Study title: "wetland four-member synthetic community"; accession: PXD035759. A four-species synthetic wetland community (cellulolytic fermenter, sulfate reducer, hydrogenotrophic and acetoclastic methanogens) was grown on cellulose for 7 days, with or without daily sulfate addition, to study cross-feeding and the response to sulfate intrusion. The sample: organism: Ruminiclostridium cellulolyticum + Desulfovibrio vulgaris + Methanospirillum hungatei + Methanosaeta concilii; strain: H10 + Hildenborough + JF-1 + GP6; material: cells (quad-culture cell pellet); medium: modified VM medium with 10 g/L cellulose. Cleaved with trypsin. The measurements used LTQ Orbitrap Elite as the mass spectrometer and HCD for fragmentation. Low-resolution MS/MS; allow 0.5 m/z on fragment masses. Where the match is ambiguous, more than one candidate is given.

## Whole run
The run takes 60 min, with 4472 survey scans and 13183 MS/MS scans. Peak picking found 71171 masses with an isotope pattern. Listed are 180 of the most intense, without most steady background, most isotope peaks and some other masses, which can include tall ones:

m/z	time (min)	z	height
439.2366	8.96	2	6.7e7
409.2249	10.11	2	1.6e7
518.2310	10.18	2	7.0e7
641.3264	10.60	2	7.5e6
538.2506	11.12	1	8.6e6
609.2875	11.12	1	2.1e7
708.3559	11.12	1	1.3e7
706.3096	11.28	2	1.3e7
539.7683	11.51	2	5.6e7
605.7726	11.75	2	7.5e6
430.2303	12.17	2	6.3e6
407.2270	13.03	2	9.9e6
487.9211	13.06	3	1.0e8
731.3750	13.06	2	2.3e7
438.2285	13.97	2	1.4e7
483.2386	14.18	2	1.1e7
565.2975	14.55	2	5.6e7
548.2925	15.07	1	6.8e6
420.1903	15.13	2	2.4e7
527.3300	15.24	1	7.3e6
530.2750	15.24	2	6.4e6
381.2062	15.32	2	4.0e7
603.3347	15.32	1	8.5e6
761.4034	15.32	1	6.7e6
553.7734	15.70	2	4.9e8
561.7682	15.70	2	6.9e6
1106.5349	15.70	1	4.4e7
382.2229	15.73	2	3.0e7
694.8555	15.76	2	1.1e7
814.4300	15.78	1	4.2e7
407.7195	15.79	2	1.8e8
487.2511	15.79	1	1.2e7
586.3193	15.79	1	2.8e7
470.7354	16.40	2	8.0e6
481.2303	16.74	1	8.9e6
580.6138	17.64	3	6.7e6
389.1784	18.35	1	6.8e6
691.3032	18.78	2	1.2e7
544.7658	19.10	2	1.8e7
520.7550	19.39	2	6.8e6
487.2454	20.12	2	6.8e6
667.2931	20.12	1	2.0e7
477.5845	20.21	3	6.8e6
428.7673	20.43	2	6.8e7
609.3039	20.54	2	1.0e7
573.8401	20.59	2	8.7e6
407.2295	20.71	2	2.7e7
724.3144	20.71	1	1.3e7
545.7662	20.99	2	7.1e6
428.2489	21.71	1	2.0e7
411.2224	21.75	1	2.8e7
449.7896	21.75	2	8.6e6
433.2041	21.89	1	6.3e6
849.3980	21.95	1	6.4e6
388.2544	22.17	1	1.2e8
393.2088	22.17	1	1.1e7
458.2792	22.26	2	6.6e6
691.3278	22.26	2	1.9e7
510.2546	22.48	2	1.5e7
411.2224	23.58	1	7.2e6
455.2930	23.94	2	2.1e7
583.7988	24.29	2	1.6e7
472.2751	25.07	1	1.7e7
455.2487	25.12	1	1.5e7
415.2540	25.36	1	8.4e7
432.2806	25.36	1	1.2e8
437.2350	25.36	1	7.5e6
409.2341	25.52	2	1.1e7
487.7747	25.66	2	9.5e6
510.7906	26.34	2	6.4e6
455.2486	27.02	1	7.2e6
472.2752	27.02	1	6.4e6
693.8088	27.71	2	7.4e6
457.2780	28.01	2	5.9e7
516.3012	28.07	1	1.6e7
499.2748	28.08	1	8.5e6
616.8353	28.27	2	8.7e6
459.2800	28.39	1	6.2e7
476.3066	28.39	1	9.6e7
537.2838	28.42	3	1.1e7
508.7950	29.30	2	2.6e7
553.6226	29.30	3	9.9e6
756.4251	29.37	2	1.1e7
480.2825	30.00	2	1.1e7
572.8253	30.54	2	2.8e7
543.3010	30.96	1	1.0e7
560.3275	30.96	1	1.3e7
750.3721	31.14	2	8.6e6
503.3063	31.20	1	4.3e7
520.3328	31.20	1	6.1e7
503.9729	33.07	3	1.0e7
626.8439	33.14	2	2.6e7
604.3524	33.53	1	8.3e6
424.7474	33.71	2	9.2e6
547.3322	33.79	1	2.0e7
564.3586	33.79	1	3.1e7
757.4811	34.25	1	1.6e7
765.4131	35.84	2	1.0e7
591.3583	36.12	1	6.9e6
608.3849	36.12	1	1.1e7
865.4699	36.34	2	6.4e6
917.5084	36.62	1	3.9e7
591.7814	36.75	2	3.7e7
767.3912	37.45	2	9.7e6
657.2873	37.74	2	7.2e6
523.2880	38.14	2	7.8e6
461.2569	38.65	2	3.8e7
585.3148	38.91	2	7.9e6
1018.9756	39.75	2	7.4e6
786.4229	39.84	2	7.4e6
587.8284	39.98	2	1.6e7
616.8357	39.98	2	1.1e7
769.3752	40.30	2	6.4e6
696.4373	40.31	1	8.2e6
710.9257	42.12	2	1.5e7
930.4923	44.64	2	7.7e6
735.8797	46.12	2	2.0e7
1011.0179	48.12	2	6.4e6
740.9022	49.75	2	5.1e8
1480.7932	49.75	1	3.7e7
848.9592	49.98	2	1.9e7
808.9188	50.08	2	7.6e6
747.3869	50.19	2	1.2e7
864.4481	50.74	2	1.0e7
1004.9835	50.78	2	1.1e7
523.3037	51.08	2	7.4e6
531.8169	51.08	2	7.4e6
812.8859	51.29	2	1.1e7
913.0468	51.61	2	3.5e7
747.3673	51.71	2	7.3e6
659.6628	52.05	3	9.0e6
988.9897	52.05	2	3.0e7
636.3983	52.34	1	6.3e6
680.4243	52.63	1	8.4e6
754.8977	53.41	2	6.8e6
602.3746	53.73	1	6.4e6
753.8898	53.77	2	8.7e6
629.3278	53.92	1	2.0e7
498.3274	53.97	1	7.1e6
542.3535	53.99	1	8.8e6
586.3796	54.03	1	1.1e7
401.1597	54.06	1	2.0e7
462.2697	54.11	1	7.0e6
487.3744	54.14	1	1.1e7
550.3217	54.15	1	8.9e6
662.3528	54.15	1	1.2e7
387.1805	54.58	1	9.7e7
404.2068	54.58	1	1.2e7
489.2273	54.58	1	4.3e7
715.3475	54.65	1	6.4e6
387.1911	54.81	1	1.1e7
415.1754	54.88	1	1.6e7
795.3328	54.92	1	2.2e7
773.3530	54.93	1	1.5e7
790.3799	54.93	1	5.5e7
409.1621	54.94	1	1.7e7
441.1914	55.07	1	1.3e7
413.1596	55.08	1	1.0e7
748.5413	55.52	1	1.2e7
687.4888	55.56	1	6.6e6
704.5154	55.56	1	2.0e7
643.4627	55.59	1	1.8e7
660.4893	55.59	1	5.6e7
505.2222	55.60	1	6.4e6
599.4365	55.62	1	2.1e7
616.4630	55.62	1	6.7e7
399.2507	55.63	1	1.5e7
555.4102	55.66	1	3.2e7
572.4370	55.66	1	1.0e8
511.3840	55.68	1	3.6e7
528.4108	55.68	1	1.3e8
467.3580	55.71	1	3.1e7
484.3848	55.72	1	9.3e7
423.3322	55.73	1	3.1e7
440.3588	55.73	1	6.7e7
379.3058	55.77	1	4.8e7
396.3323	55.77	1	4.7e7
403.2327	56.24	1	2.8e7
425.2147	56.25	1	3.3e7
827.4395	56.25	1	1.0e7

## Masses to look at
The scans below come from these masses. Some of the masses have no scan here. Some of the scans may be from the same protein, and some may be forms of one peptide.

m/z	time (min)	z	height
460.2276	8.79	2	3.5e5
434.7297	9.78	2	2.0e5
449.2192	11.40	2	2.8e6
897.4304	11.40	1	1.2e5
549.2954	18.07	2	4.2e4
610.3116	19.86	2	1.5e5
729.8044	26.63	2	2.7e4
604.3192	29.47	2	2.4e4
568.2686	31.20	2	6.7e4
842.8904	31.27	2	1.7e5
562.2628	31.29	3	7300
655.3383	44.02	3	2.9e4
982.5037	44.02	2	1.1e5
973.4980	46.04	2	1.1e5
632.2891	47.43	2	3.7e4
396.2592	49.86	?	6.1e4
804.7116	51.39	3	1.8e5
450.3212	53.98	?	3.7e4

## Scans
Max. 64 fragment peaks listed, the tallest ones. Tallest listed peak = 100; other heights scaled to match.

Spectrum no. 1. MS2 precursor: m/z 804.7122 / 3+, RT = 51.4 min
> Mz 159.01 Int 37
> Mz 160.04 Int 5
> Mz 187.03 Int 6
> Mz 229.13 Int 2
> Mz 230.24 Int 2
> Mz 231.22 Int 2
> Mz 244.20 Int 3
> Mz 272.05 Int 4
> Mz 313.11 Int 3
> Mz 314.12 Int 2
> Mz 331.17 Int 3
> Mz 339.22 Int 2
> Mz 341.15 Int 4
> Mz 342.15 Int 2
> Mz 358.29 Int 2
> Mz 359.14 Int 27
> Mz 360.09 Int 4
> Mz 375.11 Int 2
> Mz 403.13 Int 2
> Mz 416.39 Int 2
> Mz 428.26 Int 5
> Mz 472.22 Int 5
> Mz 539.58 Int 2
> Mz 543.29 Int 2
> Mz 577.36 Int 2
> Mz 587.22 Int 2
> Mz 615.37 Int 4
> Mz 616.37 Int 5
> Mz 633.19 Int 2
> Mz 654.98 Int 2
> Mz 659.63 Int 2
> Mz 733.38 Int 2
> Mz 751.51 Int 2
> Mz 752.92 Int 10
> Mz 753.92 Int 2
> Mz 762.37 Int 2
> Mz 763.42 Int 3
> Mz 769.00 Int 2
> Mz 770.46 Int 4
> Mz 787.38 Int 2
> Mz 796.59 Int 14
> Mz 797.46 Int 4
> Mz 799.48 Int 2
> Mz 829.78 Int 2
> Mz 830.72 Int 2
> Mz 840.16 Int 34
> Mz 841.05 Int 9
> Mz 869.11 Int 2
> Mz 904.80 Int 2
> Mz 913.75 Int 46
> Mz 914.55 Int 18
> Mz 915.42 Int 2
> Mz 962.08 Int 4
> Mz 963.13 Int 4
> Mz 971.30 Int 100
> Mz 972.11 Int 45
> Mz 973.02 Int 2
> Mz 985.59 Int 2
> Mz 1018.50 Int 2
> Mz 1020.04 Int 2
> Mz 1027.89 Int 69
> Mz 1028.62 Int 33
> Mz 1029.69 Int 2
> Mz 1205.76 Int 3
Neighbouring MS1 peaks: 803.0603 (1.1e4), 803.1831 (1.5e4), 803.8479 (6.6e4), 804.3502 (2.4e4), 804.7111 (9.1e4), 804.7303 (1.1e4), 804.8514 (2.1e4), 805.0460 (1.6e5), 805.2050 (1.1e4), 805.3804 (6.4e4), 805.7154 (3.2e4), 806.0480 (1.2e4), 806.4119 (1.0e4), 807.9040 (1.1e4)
Likeliest peptide: DGWLDFSSGIQEASSQFERPR 0.99
Ions assigned:
- y17^2+, 971.30
- y18^2+, 1027.89
- y16^2+, 913.75
- immonium W, 159.01
- y15^2+, 840.16
- b3, 359.14
- y14^2+, 796.59
- y13^2+, 752.92
- b4, 472.22
- y3, 428.26
- b3-H2O, 341.15
- y17-H2O^2+, 962.08
- y2, 272.05
- b3 M+1, 360.09
- a3, 331.17
- b5, 587.22
- y18-H2O^2+, 1018.50

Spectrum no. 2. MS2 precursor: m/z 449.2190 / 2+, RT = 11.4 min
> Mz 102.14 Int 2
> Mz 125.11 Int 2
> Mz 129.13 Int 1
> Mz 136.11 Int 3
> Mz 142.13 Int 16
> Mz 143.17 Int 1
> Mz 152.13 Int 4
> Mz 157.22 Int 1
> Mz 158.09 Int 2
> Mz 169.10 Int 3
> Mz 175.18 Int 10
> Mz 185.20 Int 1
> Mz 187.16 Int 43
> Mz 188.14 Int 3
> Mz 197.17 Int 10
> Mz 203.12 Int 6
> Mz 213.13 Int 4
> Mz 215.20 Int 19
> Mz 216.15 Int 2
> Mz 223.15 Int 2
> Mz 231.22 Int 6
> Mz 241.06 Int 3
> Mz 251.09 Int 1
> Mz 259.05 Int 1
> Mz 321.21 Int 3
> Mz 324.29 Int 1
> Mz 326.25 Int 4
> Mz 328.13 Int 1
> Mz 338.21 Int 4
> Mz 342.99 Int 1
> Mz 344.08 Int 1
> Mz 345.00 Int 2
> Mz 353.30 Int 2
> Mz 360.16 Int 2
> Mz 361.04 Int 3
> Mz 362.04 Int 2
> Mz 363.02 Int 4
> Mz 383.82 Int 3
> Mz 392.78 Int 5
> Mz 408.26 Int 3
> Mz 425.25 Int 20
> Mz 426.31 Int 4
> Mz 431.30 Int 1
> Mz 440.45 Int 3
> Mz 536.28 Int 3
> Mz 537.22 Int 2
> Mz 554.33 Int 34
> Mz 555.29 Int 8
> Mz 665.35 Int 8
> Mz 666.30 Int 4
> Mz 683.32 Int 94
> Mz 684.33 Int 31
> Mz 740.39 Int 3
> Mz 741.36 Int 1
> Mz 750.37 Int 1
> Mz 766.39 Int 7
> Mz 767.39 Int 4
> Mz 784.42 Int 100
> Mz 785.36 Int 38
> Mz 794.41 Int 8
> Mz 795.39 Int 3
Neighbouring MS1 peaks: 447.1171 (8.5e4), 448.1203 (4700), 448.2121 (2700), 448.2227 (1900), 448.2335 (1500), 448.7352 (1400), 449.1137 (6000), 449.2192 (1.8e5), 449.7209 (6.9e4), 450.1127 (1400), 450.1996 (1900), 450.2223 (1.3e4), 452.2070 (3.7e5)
Likeliest peptide: ITEESYR 0.99
Ions assigned:
- y6, 784.42
- y5, 683.32
- a2, 187.16
- y6 M+1, 785.36
- y4, 554.33
- y5 M+1, 684.33
- y3, 425.25
- b2, 215.20
- b2-H2O, 197.17
- y1, 175.18
- y4 M+1, 555.29
- y5-H2O, 665.35
- y6-H2O, 766.39
- y6^2+, 392.78
- y2, 338.21
- y3 M+1, 426.31
- b3-H2O, 326.25
- y4-H2O, 536.28
- y2-NH3, 321.21
- immonium Y, 136.11
- y3-NH3, 408.26
- parent-H2O^2+, 440.45
- y1-NH3, 158.09

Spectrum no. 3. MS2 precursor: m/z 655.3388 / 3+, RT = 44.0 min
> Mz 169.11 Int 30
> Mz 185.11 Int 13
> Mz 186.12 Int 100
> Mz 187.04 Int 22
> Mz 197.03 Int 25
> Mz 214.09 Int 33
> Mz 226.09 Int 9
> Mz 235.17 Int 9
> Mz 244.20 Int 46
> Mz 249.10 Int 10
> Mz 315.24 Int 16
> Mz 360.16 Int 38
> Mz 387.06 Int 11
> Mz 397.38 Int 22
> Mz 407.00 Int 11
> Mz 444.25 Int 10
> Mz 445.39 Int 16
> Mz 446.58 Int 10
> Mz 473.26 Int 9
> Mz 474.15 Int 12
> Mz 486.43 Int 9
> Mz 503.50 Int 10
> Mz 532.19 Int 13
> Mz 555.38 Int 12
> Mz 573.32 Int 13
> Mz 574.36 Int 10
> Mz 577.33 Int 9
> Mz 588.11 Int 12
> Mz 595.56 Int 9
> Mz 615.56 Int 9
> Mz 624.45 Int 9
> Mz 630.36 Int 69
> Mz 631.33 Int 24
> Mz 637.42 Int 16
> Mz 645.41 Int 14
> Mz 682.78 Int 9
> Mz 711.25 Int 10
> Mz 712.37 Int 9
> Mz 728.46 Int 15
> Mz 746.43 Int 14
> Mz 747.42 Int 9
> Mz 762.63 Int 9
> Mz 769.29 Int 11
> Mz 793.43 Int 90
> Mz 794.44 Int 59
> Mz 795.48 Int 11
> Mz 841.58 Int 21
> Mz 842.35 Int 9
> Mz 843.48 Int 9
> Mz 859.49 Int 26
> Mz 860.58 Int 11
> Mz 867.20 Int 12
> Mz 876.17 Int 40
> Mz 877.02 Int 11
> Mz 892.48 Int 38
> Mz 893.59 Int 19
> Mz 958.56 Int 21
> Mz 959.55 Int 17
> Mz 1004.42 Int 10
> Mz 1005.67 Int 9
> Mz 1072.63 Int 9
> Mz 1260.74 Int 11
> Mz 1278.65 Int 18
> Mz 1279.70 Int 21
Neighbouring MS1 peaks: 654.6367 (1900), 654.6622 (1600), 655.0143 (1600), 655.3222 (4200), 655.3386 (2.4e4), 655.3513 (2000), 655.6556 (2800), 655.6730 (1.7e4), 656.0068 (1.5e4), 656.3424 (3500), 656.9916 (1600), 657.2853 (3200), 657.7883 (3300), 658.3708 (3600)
Likeliest peptide: NVPVYLDGTLVYGEEAPK 0.99
Ions assigned:
- a2, 186.12
- y7, 793.43
- y6, 630.36
- y7 M+1, 794.44
- y2, 244.20
- y16^2+, 876.17
- y8, 892.48
- b2, 214.09
- y6 M+1, 631.33
- y7^2+, 397.38
- y8 M+1, 893.59
- y12, 1278.65
- y3, 315.24
- y5 or b5, 573.32
- b5-H2O or y5-H2O, 555.38
- y9^2+, 503.50
- y4, 444.25
- b10, 1072.63
- b11-H2O^2+, 577.33

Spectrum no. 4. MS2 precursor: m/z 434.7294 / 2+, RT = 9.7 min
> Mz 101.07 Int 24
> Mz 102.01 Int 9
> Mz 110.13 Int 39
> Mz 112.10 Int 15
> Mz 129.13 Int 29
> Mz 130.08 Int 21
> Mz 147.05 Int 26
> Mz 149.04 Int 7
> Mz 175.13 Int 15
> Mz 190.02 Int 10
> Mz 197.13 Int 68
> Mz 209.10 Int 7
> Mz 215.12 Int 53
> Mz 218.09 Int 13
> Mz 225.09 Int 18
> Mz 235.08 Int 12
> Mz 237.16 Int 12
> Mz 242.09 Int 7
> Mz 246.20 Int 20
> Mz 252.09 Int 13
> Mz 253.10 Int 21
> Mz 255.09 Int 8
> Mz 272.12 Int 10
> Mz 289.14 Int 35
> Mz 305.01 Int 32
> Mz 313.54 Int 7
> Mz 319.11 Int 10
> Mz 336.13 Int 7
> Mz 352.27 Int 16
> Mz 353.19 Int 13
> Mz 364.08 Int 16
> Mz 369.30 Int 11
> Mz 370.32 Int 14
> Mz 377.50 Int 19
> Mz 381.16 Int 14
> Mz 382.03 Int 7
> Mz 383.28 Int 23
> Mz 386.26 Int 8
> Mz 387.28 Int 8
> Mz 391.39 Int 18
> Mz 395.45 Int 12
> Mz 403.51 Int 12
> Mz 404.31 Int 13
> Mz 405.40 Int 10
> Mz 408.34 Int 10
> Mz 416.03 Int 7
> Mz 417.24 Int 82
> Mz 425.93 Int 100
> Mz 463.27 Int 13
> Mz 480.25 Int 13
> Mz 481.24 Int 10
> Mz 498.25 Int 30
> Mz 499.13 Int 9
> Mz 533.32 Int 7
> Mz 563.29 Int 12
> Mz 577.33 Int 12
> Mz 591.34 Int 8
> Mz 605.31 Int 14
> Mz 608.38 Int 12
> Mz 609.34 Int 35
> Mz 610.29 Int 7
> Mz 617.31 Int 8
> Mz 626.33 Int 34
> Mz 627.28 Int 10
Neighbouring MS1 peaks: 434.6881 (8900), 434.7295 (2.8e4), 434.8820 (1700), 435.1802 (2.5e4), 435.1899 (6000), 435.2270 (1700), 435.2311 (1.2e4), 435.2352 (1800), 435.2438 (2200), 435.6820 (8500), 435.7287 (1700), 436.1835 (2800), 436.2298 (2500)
Likeliest peptide: ELQDHVK 0.98
Ions assigned:
- parent-H2O^2+, 425.93
- a2, 215.12
- immonium H, 110.13
- y5, 626.33
- y4, 498.25
- y1-H2O, 129.13
- y1, 147.05
- y3, 383.28
- y2, 246.20
- b2-H2O, 225.09
- y6^2+, 370.32
- b5-H2O, 605.31
- y4-H2O, 480.25
- y5 M+1, 627.28
- y4 M+1, 499.13

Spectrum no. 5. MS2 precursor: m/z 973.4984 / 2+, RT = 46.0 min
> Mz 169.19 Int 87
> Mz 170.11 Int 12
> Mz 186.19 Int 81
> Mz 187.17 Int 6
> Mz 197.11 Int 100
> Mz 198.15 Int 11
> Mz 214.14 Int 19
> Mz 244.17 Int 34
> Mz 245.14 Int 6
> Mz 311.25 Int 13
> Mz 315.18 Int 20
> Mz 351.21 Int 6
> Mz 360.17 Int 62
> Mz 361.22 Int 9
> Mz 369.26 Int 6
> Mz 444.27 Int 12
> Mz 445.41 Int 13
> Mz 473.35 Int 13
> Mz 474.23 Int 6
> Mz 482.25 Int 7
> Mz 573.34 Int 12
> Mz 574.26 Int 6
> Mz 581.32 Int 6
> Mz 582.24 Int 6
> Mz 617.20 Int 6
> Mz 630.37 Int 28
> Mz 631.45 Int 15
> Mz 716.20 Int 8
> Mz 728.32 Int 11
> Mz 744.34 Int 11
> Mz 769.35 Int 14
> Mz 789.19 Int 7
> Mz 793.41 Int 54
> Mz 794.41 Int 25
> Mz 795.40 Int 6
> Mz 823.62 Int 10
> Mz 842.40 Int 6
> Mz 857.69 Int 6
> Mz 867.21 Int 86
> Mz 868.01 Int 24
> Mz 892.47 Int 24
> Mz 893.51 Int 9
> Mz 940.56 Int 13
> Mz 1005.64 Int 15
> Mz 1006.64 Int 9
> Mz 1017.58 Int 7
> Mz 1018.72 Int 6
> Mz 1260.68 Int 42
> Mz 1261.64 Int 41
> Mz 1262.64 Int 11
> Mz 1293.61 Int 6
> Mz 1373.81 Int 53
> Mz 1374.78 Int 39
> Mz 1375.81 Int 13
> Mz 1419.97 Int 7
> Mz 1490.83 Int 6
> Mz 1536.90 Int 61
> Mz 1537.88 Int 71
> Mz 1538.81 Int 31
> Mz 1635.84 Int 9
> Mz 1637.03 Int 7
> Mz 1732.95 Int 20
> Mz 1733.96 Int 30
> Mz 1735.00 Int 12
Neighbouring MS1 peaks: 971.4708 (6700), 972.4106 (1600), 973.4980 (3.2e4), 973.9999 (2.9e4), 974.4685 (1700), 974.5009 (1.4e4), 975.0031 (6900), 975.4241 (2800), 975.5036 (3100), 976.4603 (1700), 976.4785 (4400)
Relative to scan 3, this peptide measures about 18.01 Da lighter. Recurring here: scan 3's b2, y2, y3, y4, y6, y7 and y8. Moved by the same mass, divided by the ion's charge: that scan's y12 to 1260.68, y16^2+ to 867.21.
Likeliest peptide: NVPVYLD[-18.0106]GTLVYGEEAPK 0.70; or NVPVYLDGT[-18.0106]LVYGEEAPK 0.15
Ions assigned under the best match:
- b2-NH3, 197.11
- y16^2+, 867.21
- a2, 186.19
- y14 M+1, 1537.88
- y14, 1536.90
- y7, 793.41
- y13 or b13, 1373.81
- y12, 1260.68
- y12 M+1, 1261.64
- y2, 244.17
- y6, 630.37
- y7 M+1, 794.41
- y8, 892.47
- y3, 315.18
- y16, 1732.95
- b2, 214.14
- y9, 1005.64
- y6 M+1, 631.45
- y14^2+, 769.35
- b3, 311.25
- y4, 444.27
- y5 or b5, 573.34
- y8 M+1, 893.51
- y9 M+1, 1006.64
- y15, 1635.84
- y15 M+1, 1637.03
- y11^2+, 582.24

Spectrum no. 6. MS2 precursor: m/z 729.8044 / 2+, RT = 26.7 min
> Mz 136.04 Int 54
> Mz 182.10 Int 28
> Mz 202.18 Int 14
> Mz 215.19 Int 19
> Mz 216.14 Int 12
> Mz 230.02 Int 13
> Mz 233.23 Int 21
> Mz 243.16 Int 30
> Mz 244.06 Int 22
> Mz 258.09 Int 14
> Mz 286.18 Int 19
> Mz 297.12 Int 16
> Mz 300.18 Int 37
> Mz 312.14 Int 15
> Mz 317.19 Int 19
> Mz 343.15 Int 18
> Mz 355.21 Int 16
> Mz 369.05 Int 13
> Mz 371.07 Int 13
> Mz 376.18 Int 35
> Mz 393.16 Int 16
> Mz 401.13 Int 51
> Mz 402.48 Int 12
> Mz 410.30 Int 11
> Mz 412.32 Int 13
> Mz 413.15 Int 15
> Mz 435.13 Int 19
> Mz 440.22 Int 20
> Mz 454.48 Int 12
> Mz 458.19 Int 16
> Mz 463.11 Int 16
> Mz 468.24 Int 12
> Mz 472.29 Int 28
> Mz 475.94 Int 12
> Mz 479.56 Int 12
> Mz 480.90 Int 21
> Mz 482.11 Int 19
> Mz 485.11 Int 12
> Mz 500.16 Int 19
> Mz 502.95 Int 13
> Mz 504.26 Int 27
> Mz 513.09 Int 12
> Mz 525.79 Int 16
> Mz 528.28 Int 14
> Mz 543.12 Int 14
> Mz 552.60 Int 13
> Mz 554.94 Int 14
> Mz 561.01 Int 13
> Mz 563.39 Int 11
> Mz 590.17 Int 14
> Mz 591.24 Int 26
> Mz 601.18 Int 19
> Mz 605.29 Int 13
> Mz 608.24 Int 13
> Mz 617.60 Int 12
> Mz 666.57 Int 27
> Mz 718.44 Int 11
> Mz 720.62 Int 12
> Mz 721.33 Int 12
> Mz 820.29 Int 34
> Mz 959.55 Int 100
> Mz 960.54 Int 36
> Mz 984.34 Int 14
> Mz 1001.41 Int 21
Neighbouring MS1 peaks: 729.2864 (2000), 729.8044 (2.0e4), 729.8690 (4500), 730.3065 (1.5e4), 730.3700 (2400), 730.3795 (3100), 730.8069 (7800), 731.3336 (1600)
Likeliest peptide: IEGASPYDQSNDY 0.99
Ions assigned:
- immonium Y, 136.04
- b3, 300.18
- b2, 243.16
- y1, 182.10
- y8, 1001.41
- b5-H2O, 440.22
- a2, 215.19
- a4, 343.15
- y2, 297.12
- b5, 458.19
- y3-H2O, 393.16
- y8-NH3, 984.34
- y5-H2O, 608.24
- b4, 371.07
- b7, 718.44

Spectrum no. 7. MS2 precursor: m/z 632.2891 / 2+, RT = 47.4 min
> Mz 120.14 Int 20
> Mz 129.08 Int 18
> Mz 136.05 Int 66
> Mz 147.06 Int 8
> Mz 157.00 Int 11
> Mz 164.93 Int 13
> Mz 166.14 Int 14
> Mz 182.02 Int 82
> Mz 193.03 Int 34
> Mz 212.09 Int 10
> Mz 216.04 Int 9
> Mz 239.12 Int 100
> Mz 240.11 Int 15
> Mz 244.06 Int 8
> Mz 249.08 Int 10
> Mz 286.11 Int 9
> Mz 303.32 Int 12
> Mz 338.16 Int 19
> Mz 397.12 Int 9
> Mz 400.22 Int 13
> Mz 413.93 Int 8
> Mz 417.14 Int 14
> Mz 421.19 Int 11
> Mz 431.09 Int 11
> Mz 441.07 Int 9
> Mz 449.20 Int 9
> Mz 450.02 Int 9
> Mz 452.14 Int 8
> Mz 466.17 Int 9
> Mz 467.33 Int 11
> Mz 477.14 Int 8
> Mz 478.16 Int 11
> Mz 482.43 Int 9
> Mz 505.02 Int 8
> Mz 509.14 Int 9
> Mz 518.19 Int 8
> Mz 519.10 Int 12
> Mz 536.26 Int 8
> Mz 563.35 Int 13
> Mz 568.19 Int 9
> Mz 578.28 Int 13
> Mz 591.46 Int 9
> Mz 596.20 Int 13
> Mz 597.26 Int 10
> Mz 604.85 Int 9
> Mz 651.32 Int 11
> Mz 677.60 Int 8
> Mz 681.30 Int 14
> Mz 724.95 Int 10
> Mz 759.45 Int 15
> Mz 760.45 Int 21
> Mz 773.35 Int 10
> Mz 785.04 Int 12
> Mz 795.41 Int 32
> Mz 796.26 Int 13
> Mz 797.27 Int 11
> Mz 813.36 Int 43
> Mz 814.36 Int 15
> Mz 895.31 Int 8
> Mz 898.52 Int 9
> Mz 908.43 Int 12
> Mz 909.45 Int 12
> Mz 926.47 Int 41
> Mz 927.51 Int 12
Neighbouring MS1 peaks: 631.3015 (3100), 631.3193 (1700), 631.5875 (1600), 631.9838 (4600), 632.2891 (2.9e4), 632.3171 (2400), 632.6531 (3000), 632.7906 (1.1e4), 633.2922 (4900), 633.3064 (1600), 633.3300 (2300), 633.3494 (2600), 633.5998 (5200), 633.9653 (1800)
Likeliest peptide: NPMGYSYIVGY 0.99
Ions assigned:
- y2, 239.12
- y1, 182.02
- immonium Y, 136.05
- b7, 813.36
- b8, 926.47
- b7-H2O, 795.41
- y3, 338.16
- b7 M+1, 814.36
- b7-H2O M+1, 796.26
- b5, 563.35
- b4, 400.22
- b8-NH3, 909.45
- b8 M+1, 927.51
- b8-H2O, 908.43
- b2, 212.09

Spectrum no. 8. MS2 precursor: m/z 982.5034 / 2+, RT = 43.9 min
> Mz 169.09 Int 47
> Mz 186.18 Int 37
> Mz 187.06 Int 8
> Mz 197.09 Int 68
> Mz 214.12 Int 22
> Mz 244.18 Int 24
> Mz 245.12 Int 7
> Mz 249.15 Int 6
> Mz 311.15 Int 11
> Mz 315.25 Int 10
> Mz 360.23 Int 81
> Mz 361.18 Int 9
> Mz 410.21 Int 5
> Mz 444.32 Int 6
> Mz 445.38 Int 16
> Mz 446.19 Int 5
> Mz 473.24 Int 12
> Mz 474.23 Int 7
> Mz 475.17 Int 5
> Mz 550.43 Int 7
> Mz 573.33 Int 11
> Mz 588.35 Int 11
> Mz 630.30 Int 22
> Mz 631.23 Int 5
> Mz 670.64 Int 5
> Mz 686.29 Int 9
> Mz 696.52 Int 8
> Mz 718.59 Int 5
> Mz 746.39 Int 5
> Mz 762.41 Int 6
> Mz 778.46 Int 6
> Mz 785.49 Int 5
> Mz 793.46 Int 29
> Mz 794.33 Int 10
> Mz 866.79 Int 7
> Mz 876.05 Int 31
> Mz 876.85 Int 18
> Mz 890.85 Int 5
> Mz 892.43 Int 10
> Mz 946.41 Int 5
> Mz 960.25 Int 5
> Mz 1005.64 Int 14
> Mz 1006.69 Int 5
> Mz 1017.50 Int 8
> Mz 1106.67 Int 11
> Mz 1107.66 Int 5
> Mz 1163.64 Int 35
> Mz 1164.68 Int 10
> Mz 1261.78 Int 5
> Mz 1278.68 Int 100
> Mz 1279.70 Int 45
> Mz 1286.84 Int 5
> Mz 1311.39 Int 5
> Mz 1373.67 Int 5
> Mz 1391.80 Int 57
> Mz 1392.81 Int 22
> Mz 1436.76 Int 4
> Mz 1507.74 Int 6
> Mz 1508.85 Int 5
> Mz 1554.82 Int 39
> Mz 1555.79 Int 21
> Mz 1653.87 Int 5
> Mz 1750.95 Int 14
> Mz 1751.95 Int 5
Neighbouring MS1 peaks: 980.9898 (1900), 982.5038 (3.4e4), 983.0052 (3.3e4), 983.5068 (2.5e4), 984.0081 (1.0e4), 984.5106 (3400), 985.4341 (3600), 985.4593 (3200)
The same neutral mass as scan 3, in a different charge state and at about the same time. The peaks in common include that scan's y2, y3, y4, y6, y7, y8, y12 and y16^2+.
Likeliest peptide: NVPVYLDGTLVYGEEAPK 0.99
Ions assigned:
- y12, 1278.68
- b2-NH3, 197.09
- y13, 1391.80
- y12 M+1, 1279.70
- y14, 1554.82
- a2, 186.18
- y11, 1163.64
- y16^2+, 876.05
- y7, 793.46
- y2, 244.18
- y6, 630.30
- y13 M+1, 1392.81
- b2, 214.12
- y14 M+1, 1555.79
- y16, 1750.95
- y9, 1005.64
- b3, 311.15
- y10, 1106.67
- y5 or b5, 573.33
- y8, 892.43
- y7 M+1, 794.33
- y11 M+1, 1164.68
- y3, 315.25
- b6, 686.29
- y13^2+, 696.52
- y4, 444.32
- b4, 410.21
- y9 M+1, 1006.69
- y10 M+1, 1107.66
- y15, 1653.87
- y6 M+1, 631.23
- y16 M+1, 1751.95
- y12-NH3, 1261.78

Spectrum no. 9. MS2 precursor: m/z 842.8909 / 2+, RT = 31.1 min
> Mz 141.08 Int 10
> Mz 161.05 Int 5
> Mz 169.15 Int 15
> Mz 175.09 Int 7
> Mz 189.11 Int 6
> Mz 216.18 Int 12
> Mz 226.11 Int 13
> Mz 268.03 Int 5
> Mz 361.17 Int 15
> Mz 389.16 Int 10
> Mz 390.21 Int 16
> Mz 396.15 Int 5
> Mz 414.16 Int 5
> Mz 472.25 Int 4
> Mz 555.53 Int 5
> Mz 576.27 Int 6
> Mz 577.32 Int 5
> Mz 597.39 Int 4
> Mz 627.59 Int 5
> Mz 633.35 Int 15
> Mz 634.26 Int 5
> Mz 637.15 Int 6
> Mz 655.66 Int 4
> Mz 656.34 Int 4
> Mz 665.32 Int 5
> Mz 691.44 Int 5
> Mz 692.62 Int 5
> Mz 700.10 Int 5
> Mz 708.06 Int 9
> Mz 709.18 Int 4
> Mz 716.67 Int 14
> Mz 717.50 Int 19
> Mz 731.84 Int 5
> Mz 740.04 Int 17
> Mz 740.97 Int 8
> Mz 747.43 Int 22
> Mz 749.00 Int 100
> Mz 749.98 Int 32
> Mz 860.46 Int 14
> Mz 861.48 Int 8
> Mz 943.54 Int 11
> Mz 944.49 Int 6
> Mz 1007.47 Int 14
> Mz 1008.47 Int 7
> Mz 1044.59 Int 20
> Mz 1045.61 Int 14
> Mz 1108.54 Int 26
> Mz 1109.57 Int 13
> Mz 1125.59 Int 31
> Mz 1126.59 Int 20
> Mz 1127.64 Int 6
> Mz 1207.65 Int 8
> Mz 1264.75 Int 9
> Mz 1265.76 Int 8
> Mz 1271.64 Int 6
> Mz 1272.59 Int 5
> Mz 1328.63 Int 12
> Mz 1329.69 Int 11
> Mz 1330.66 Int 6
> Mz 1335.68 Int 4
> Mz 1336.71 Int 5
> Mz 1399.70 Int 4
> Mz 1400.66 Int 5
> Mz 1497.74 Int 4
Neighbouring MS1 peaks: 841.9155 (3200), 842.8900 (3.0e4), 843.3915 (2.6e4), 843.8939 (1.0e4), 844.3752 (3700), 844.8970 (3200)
Likeliest peptide: TSPAGYTM[+15.9949]INGWGSAR 0.99
Ions assigned:
- y14^2+, 749.00
- y10, 1108.54
- y7, 747.43
- y14-H2O^2+, 740.04
- y4, 390.21
- y6, 633.35
- y9, 1007.47
- y8, 860.46
- y12, 1328.63
- y12 M+1, 1329.69
- y8 M+1, 861.48
- y9 M+1, 1008.47
- y1, 175.09
- y5, 576.27
- b2, 189.11
- y11, 1271.64
- a2, 161.05
- b5, 414.16
- y6 M+1, 634.26
- b6, 577.32
- b5-H2O, 396.15
- y13-H2O^2+, 691.44
- y13 M+1, 1400.66
- b3-H2O, 268.03
- y11 M+1, 1272.59
- y13, 1399.70
- b13-NH3, 1335.68

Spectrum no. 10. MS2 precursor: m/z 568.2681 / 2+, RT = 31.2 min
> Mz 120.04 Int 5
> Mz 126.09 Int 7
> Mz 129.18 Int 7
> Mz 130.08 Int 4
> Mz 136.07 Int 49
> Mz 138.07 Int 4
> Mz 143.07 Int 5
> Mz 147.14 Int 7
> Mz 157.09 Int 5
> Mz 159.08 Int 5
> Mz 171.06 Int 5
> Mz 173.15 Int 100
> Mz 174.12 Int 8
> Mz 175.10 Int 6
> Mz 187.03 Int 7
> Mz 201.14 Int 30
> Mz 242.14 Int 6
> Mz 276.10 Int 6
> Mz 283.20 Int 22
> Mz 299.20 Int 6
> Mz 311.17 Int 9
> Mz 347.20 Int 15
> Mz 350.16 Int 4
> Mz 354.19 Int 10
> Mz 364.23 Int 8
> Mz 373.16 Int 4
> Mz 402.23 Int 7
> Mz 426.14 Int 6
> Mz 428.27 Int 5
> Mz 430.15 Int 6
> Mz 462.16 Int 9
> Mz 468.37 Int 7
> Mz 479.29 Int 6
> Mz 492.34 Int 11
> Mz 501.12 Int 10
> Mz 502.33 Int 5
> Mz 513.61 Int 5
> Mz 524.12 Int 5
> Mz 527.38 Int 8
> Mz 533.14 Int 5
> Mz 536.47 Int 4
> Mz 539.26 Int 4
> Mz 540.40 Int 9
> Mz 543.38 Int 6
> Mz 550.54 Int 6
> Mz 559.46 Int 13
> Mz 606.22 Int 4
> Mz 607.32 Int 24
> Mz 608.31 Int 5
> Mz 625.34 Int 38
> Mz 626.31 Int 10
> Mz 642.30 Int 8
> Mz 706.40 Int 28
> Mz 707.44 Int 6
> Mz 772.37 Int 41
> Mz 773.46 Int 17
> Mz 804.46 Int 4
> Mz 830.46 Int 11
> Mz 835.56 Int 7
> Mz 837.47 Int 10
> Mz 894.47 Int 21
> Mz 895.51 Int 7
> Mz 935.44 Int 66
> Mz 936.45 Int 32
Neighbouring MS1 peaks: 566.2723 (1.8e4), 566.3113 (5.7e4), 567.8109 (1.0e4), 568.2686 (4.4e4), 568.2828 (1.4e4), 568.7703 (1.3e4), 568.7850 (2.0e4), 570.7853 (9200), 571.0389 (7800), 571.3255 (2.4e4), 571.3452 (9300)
Likeliest peptide: SLYFYDAEK 0.98
Ions assigned:
- a2, 173.15
- y7, 935.44
- immonium Y, 136.07
- y6, 772.37
- y5, 625.34
- y7 M+1, 936.45
- b2, 201.14
- y5-H2O, 607.32
- y6 M+1, 773.46
- y3, 347.20
- parent-H2O^2+, 559.46
- y5 M+1, 626.31
- y4, 462.16
- b3, 364.23
- y7^2+, 468.37
- y1-H2O, 129.18
- y1, 147.14
- y2, 276.10
- immonium F, 120.04

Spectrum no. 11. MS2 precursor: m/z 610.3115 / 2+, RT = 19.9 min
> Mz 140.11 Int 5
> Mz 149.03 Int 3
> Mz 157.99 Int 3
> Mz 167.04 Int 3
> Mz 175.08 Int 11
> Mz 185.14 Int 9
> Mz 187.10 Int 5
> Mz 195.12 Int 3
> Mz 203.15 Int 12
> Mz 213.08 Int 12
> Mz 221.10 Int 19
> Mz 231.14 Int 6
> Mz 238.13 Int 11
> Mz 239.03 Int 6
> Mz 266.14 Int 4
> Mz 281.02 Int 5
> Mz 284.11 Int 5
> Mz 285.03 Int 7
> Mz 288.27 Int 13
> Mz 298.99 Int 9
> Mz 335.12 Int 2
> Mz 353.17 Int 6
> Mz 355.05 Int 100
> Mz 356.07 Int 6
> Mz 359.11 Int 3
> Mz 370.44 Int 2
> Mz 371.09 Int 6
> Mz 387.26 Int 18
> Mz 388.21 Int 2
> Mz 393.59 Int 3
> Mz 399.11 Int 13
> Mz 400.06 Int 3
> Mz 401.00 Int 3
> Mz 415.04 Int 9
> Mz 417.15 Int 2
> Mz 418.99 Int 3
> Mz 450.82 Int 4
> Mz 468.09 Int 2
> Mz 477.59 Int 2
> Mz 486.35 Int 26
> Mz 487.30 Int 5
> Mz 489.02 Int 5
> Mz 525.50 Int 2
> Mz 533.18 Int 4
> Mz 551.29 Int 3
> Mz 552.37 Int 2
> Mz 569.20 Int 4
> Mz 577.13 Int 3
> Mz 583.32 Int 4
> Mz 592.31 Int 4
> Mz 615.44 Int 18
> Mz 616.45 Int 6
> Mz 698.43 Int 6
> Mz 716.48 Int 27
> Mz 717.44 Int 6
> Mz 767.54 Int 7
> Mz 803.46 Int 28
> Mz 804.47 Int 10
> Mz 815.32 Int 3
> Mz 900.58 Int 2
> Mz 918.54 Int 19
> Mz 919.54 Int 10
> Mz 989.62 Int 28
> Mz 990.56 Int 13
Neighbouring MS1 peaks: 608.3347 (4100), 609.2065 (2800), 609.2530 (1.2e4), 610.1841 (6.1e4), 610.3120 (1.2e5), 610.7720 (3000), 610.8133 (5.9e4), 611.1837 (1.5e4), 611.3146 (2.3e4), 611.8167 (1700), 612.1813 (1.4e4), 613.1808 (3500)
Likeliest peptide: ETADSTQ[+0.9840]VVLR 0.98
Ions assigned:
- y7, 803.46
- y9, 989.62
- y6, 716.48
- y4, 486.35
- y8, 918.54
- y5, 615.44
- y3, 387.26
- y9 M+1, 990.56
- y2, 288.27
- b4-H2O, 399.11
- a2, 203.15
- b2-H2O, 213.08
- y1, 175.08
- y8 M+1, 919.54
- y7 M+1, 804.47
- b2, 231.14
- y5 M+1, 616.45
- y6-H2O, 698.43
- b3-H2O, 284.11
- y4 M+1, 487.30
- b4-H2O M+1, 400.06
- b8-H2O, 815.32
- y3 M+1, 388.21
- b4, 417.15
- y8-H2O, 900.58

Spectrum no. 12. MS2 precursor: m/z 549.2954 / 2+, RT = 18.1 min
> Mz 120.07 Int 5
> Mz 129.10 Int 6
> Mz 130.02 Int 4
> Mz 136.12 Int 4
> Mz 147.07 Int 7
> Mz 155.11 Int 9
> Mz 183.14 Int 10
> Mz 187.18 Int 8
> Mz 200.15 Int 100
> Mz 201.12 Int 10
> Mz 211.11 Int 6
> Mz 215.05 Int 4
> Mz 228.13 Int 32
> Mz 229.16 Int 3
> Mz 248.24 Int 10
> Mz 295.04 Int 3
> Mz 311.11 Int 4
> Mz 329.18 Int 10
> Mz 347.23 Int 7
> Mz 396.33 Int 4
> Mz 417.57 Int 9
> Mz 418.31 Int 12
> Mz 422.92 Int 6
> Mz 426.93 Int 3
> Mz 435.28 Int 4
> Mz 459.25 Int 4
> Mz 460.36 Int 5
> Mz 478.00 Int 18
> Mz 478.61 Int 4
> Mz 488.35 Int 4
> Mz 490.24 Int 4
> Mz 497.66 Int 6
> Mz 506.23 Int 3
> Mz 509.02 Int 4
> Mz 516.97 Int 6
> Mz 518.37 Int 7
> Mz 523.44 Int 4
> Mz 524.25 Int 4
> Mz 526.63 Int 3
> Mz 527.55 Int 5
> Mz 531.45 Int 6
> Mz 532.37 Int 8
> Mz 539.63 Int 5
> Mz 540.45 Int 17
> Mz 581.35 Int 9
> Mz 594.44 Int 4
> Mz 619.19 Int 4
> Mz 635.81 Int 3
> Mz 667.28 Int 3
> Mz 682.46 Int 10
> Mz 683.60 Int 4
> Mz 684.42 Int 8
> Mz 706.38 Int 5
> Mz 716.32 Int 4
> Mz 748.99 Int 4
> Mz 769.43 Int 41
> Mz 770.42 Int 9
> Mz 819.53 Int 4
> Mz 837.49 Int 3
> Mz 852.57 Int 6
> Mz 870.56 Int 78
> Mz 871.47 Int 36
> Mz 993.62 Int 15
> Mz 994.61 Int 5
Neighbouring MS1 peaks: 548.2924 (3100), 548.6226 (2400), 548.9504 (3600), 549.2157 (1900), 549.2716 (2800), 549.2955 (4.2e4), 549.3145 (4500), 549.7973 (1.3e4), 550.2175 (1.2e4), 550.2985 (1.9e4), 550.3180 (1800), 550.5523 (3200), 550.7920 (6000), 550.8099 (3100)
Likeliest peptide: NLTSTYAVTK 0.99
Ions assigned:
- a2, 200.15
- y8, 870.56
- y7, 769.43
- y8 M+1, 871.47
- b2, 228.13
- parent-H2O^2+, 540.45
- y4, 418.31
- y2, 248.24
- b3, 329.18
- y6, 682.46
- y7 M+1, 770.42
- y5, 581.35
- y3, 347.23
- y1, 147.07
- y1-H2O, 129.10
- b2-NH3, 211.11
- b3-H2O, 311.11
- y6 M+1, 683.60
- immonium Y, 136.12

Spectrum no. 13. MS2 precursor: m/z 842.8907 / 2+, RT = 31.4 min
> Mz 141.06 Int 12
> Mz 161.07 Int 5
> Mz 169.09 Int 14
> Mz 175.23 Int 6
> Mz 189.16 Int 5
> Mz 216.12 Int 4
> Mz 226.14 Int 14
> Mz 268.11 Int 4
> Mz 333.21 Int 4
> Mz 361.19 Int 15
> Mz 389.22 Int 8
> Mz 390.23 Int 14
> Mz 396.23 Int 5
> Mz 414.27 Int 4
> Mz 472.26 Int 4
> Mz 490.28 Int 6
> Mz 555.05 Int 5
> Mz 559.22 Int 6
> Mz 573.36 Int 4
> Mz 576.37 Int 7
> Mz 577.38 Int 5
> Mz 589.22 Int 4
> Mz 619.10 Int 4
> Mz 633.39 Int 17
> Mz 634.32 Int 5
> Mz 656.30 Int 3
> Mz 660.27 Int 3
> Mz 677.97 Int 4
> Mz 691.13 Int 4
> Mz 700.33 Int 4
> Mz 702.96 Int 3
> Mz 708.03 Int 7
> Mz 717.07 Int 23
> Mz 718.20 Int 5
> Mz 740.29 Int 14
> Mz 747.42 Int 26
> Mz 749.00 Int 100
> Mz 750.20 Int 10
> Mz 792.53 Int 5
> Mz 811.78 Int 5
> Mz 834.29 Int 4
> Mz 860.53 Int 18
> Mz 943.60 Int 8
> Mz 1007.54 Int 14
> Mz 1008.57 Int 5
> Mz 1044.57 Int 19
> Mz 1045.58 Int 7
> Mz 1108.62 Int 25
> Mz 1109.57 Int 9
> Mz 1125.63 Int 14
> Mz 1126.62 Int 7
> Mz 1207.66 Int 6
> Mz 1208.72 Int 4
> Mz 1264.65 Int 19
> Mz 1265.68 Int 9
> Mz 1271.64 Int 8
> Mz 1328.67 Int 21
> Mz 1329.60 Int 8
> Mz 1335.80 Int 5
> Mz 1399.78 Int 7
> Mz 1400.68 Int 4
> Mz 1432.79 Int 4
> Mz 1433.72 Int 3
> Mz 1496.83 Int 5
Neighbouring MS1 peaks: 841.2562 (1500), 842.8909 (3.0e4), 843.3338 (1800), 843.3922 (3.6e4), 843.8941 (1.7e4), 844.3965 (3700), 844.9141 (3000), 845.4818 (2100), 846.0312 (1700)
The same precursor as scan 9 and at about the same time. The peaks in common include that scan's y7, y8, y9, y10, y11, y12, y13 and y14^2+.
Likeliest peptide: TSPAGYTM[+15.9949]INGWGSAR 0.99
Ions assigned:
- y14^2+, 749.00
- y7, 747.42
- y10, 1108.62
- y12, 1328.67
- y8, 860.53
- y6, 633.39
- y4, 390.23
- y9, 1007.54
- b11, 1109.57
- y11, 1271.64
- y12 M+1, 1329.60
- y5, 576.37
- y13, 1399.78
- y1, 175.23
- y9 M+1, 1008.57
- b2, 189.16
- y10^2+, 555.05
- a2, 161.07
- y15^2+, 792.53
- y14, 1496.83
- y6 M+1, 634.32
- b5-H2O, 396.23
- b5, 414.27
- y13 M+1, 1400.68
- b3-H2O, 268.11
- y3, 333.21
- y13^2+, 700.33
- b7-H2O, 660.27

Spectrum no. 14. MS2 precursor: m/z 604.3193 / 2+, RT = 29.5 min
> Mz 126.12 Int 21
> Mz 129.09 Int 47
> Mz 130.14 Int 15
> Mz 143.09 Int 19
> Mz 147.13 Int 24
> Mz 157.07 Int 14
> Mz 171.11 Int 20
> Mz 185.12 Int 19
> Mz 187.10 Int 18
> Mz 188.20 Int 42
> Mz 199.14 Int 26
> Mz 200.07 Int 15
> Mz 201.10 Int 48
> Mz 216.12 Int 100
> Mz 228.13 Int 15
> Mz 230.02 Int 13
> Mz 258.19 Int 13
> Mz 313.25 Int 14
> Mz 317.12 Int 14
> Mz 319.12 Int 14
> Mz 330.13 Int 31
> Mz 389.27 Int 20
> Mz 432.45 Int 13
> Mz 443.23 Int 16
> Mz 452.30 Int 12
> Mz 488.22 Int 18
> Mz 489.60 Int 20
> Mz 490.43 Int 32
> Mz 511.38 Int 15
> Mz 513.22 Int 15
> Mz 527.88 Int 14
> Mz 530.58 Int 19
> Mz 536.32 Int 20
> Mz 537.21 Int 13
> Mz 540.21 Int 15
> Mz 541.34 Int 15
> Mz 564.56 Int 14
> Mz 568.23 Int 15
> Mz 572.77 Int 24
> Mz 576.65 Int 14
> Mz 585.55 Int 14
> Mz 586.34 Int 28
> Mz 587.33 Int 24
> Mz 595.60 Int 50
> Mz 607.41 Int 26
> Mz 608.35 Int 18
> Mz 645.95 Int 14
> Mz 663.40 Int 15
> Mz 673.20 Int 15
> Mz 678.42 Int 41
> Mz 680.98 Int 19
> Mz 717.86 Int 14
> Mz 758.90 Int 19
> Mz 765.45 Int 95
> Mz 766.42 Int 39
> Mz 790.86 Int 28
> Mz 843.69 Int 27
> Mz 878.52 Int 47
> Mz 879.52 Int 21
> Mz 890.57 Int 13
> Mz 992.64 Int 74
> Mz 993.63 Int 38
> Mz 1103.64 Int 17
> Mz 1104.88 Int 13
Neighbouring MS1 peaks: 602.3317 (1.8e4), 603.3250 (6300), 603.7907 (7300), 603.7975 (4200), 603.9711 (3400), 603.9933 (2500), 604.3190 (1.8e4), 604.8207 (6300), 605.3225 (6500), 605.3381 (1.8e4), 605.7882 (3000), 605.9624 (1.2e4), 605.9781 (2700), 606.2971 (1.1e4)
Likeliest peptide: NTNLSAAFIEK 0.99
Ions assigned:
- b2, 216.12
- y7, 765.45
- y9, 992.64
- parent-H2O^2+, 595.60
- y8, 878.52
- y1-H2O, 129.09
- a2, 188.20
- y6, 678.42
- y7 M+1, 766.42
- y9 M+1, 993.63
- b3, 330.13
- y5, 607.41
- b2-NH3, 199.14
- y1, 147.13
- y8 M+1, 879.52
- y3, 389.27
- y4, 536.32
- b4, 443.23
- b5-NH3, 513.22
- y2-H2O, 258.19

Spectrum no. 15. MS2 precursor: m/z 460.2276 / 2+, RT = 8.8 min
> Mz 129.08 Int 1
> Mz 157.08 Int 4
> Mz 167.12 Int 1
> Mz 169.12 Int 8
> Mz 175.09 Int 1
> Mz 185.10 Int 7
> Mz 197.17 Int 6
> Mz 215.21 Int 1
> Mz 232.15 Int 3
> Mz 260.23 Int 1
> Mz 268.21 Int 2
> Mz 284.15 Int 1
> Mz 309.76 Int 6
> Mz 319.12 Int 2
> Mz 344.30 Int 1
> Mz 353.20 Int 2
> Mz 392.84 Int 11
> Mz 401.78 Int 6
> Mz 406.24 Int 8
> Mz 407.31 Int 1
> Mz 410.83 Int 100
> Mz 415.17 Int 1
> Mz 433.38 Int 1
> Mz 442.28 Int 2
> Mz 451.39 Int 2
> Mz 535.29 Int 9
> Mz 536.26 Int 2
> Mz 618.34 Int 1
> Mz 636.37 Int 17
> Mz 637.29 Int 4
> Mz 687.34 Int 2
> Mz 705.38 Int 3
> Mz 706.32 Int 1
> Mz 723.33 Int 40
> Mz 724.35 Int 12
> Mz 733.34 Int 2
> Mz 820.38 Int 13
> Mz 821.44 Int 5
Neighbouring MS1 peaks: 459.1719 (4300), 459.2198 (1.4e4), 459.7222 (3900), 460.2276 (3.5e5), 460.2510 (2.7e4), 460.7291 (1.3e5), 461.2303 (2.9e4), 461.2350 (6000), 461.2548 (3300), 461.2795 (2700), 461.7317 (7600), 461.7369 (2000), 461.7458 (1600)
Likeliest peptide: VPSTESSGR 0.99
Ions assigned:
- y8^2+, 410.83
- y7, 723.33
- y6, 636.37
- y8, 820.38
- y7 M+1, 724.35
- y5, 535.29
- y4, 406.24
- a2, 169.12
- y6-H2O^2+, 309.76
- b2, 197.17
- y8-H2O^2+, 401.78
- y8 M+1, 821.44
- y1-H2O, 157.08
- y6 M+1, 637.29
- y2, 232.15
- y7-H2O, 705.38
- parent-H2O^2+, 451.39
- y3, 319.12
- y5^2+, 268.21
- y5 M+1, 536.26
- y4 M+1, 407.31

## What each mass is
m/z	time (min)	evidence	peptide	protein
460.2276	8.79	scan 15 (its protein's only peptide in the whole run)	VPSTESSGR	prfA (rests on one peptide)
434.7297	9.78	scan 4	ELQDHVK	AMP-dependent synthetase and ligase (B8I6I4)
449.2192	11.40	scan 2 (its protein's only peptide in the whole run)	ITEESYR	Transcriptional regulator, XRE family (B8I6I5) (rests on one peptide)
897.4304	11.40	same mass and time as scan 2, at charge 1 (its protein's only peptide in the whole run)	ITEESYR	Transcriptional regulator, XRE family (B8I6I5) (rests on one peptide)
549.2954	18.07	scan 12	NLTSTYAVTK	cellulase (B8I2K6)
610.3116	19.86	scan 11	ETADSTQ[+0.9840]VVLR	cellulase (B8I2K6)
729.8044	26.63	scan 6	IEGASPYDQSNDY	cellulase (B8I2K6)
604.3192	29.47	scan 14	NTNLSAAFIEK	cellulase (B8I2K6)
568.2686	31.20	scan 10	SLYFYDAEK	cellulase (B8I2K6)
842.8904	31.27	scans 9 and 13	TSPAGYTM[+15.9949]INGWGSAR	cellulase (B8I2K6)
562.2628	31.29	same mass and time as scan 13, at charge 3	TSPAGYTM[+15.9949]INGWGSAR	cellulase (B8I2K6)
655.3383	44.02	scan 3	NVPVYLDGTLVYGEEAPK	cellulase (B8I2K6)
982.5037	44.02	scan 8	NVPVYLDGTLVYGEEAPK	cellulase (B8I2K6)
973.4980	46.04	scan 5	NVPVYLD[-18.0106]GTLVYGEEAPK (site uncertain)	cellulase (B8I2K6)
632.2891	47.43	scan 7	NPMGYSYIVGY	cellulase (B8I2K6)
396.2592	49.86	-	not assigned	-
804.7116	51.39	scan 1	DGWLDFSSGIQEASSQFERPR	AMP-dependent synthetase and ligase (B8I6I4)
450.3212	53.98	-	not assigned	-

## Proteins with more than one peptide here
- Scans 1 and 4: 2 peptides of AMP-dependent synthetase and ligase (Ccel_0494, B8I6I4). These scans cover residues 169-189 and 508-514 of its 552 residues.
- Scans 3, 5, 6, 7, 8, 9, 10, 11, 12, 13 and 14: 8 peptides of cellulase (Ccel_1648, B8I2K6). These scans cover residues 61-69, 99-109, 399-414, 451-461, 570-580, 690-717 and 839-851 of its 949 residues.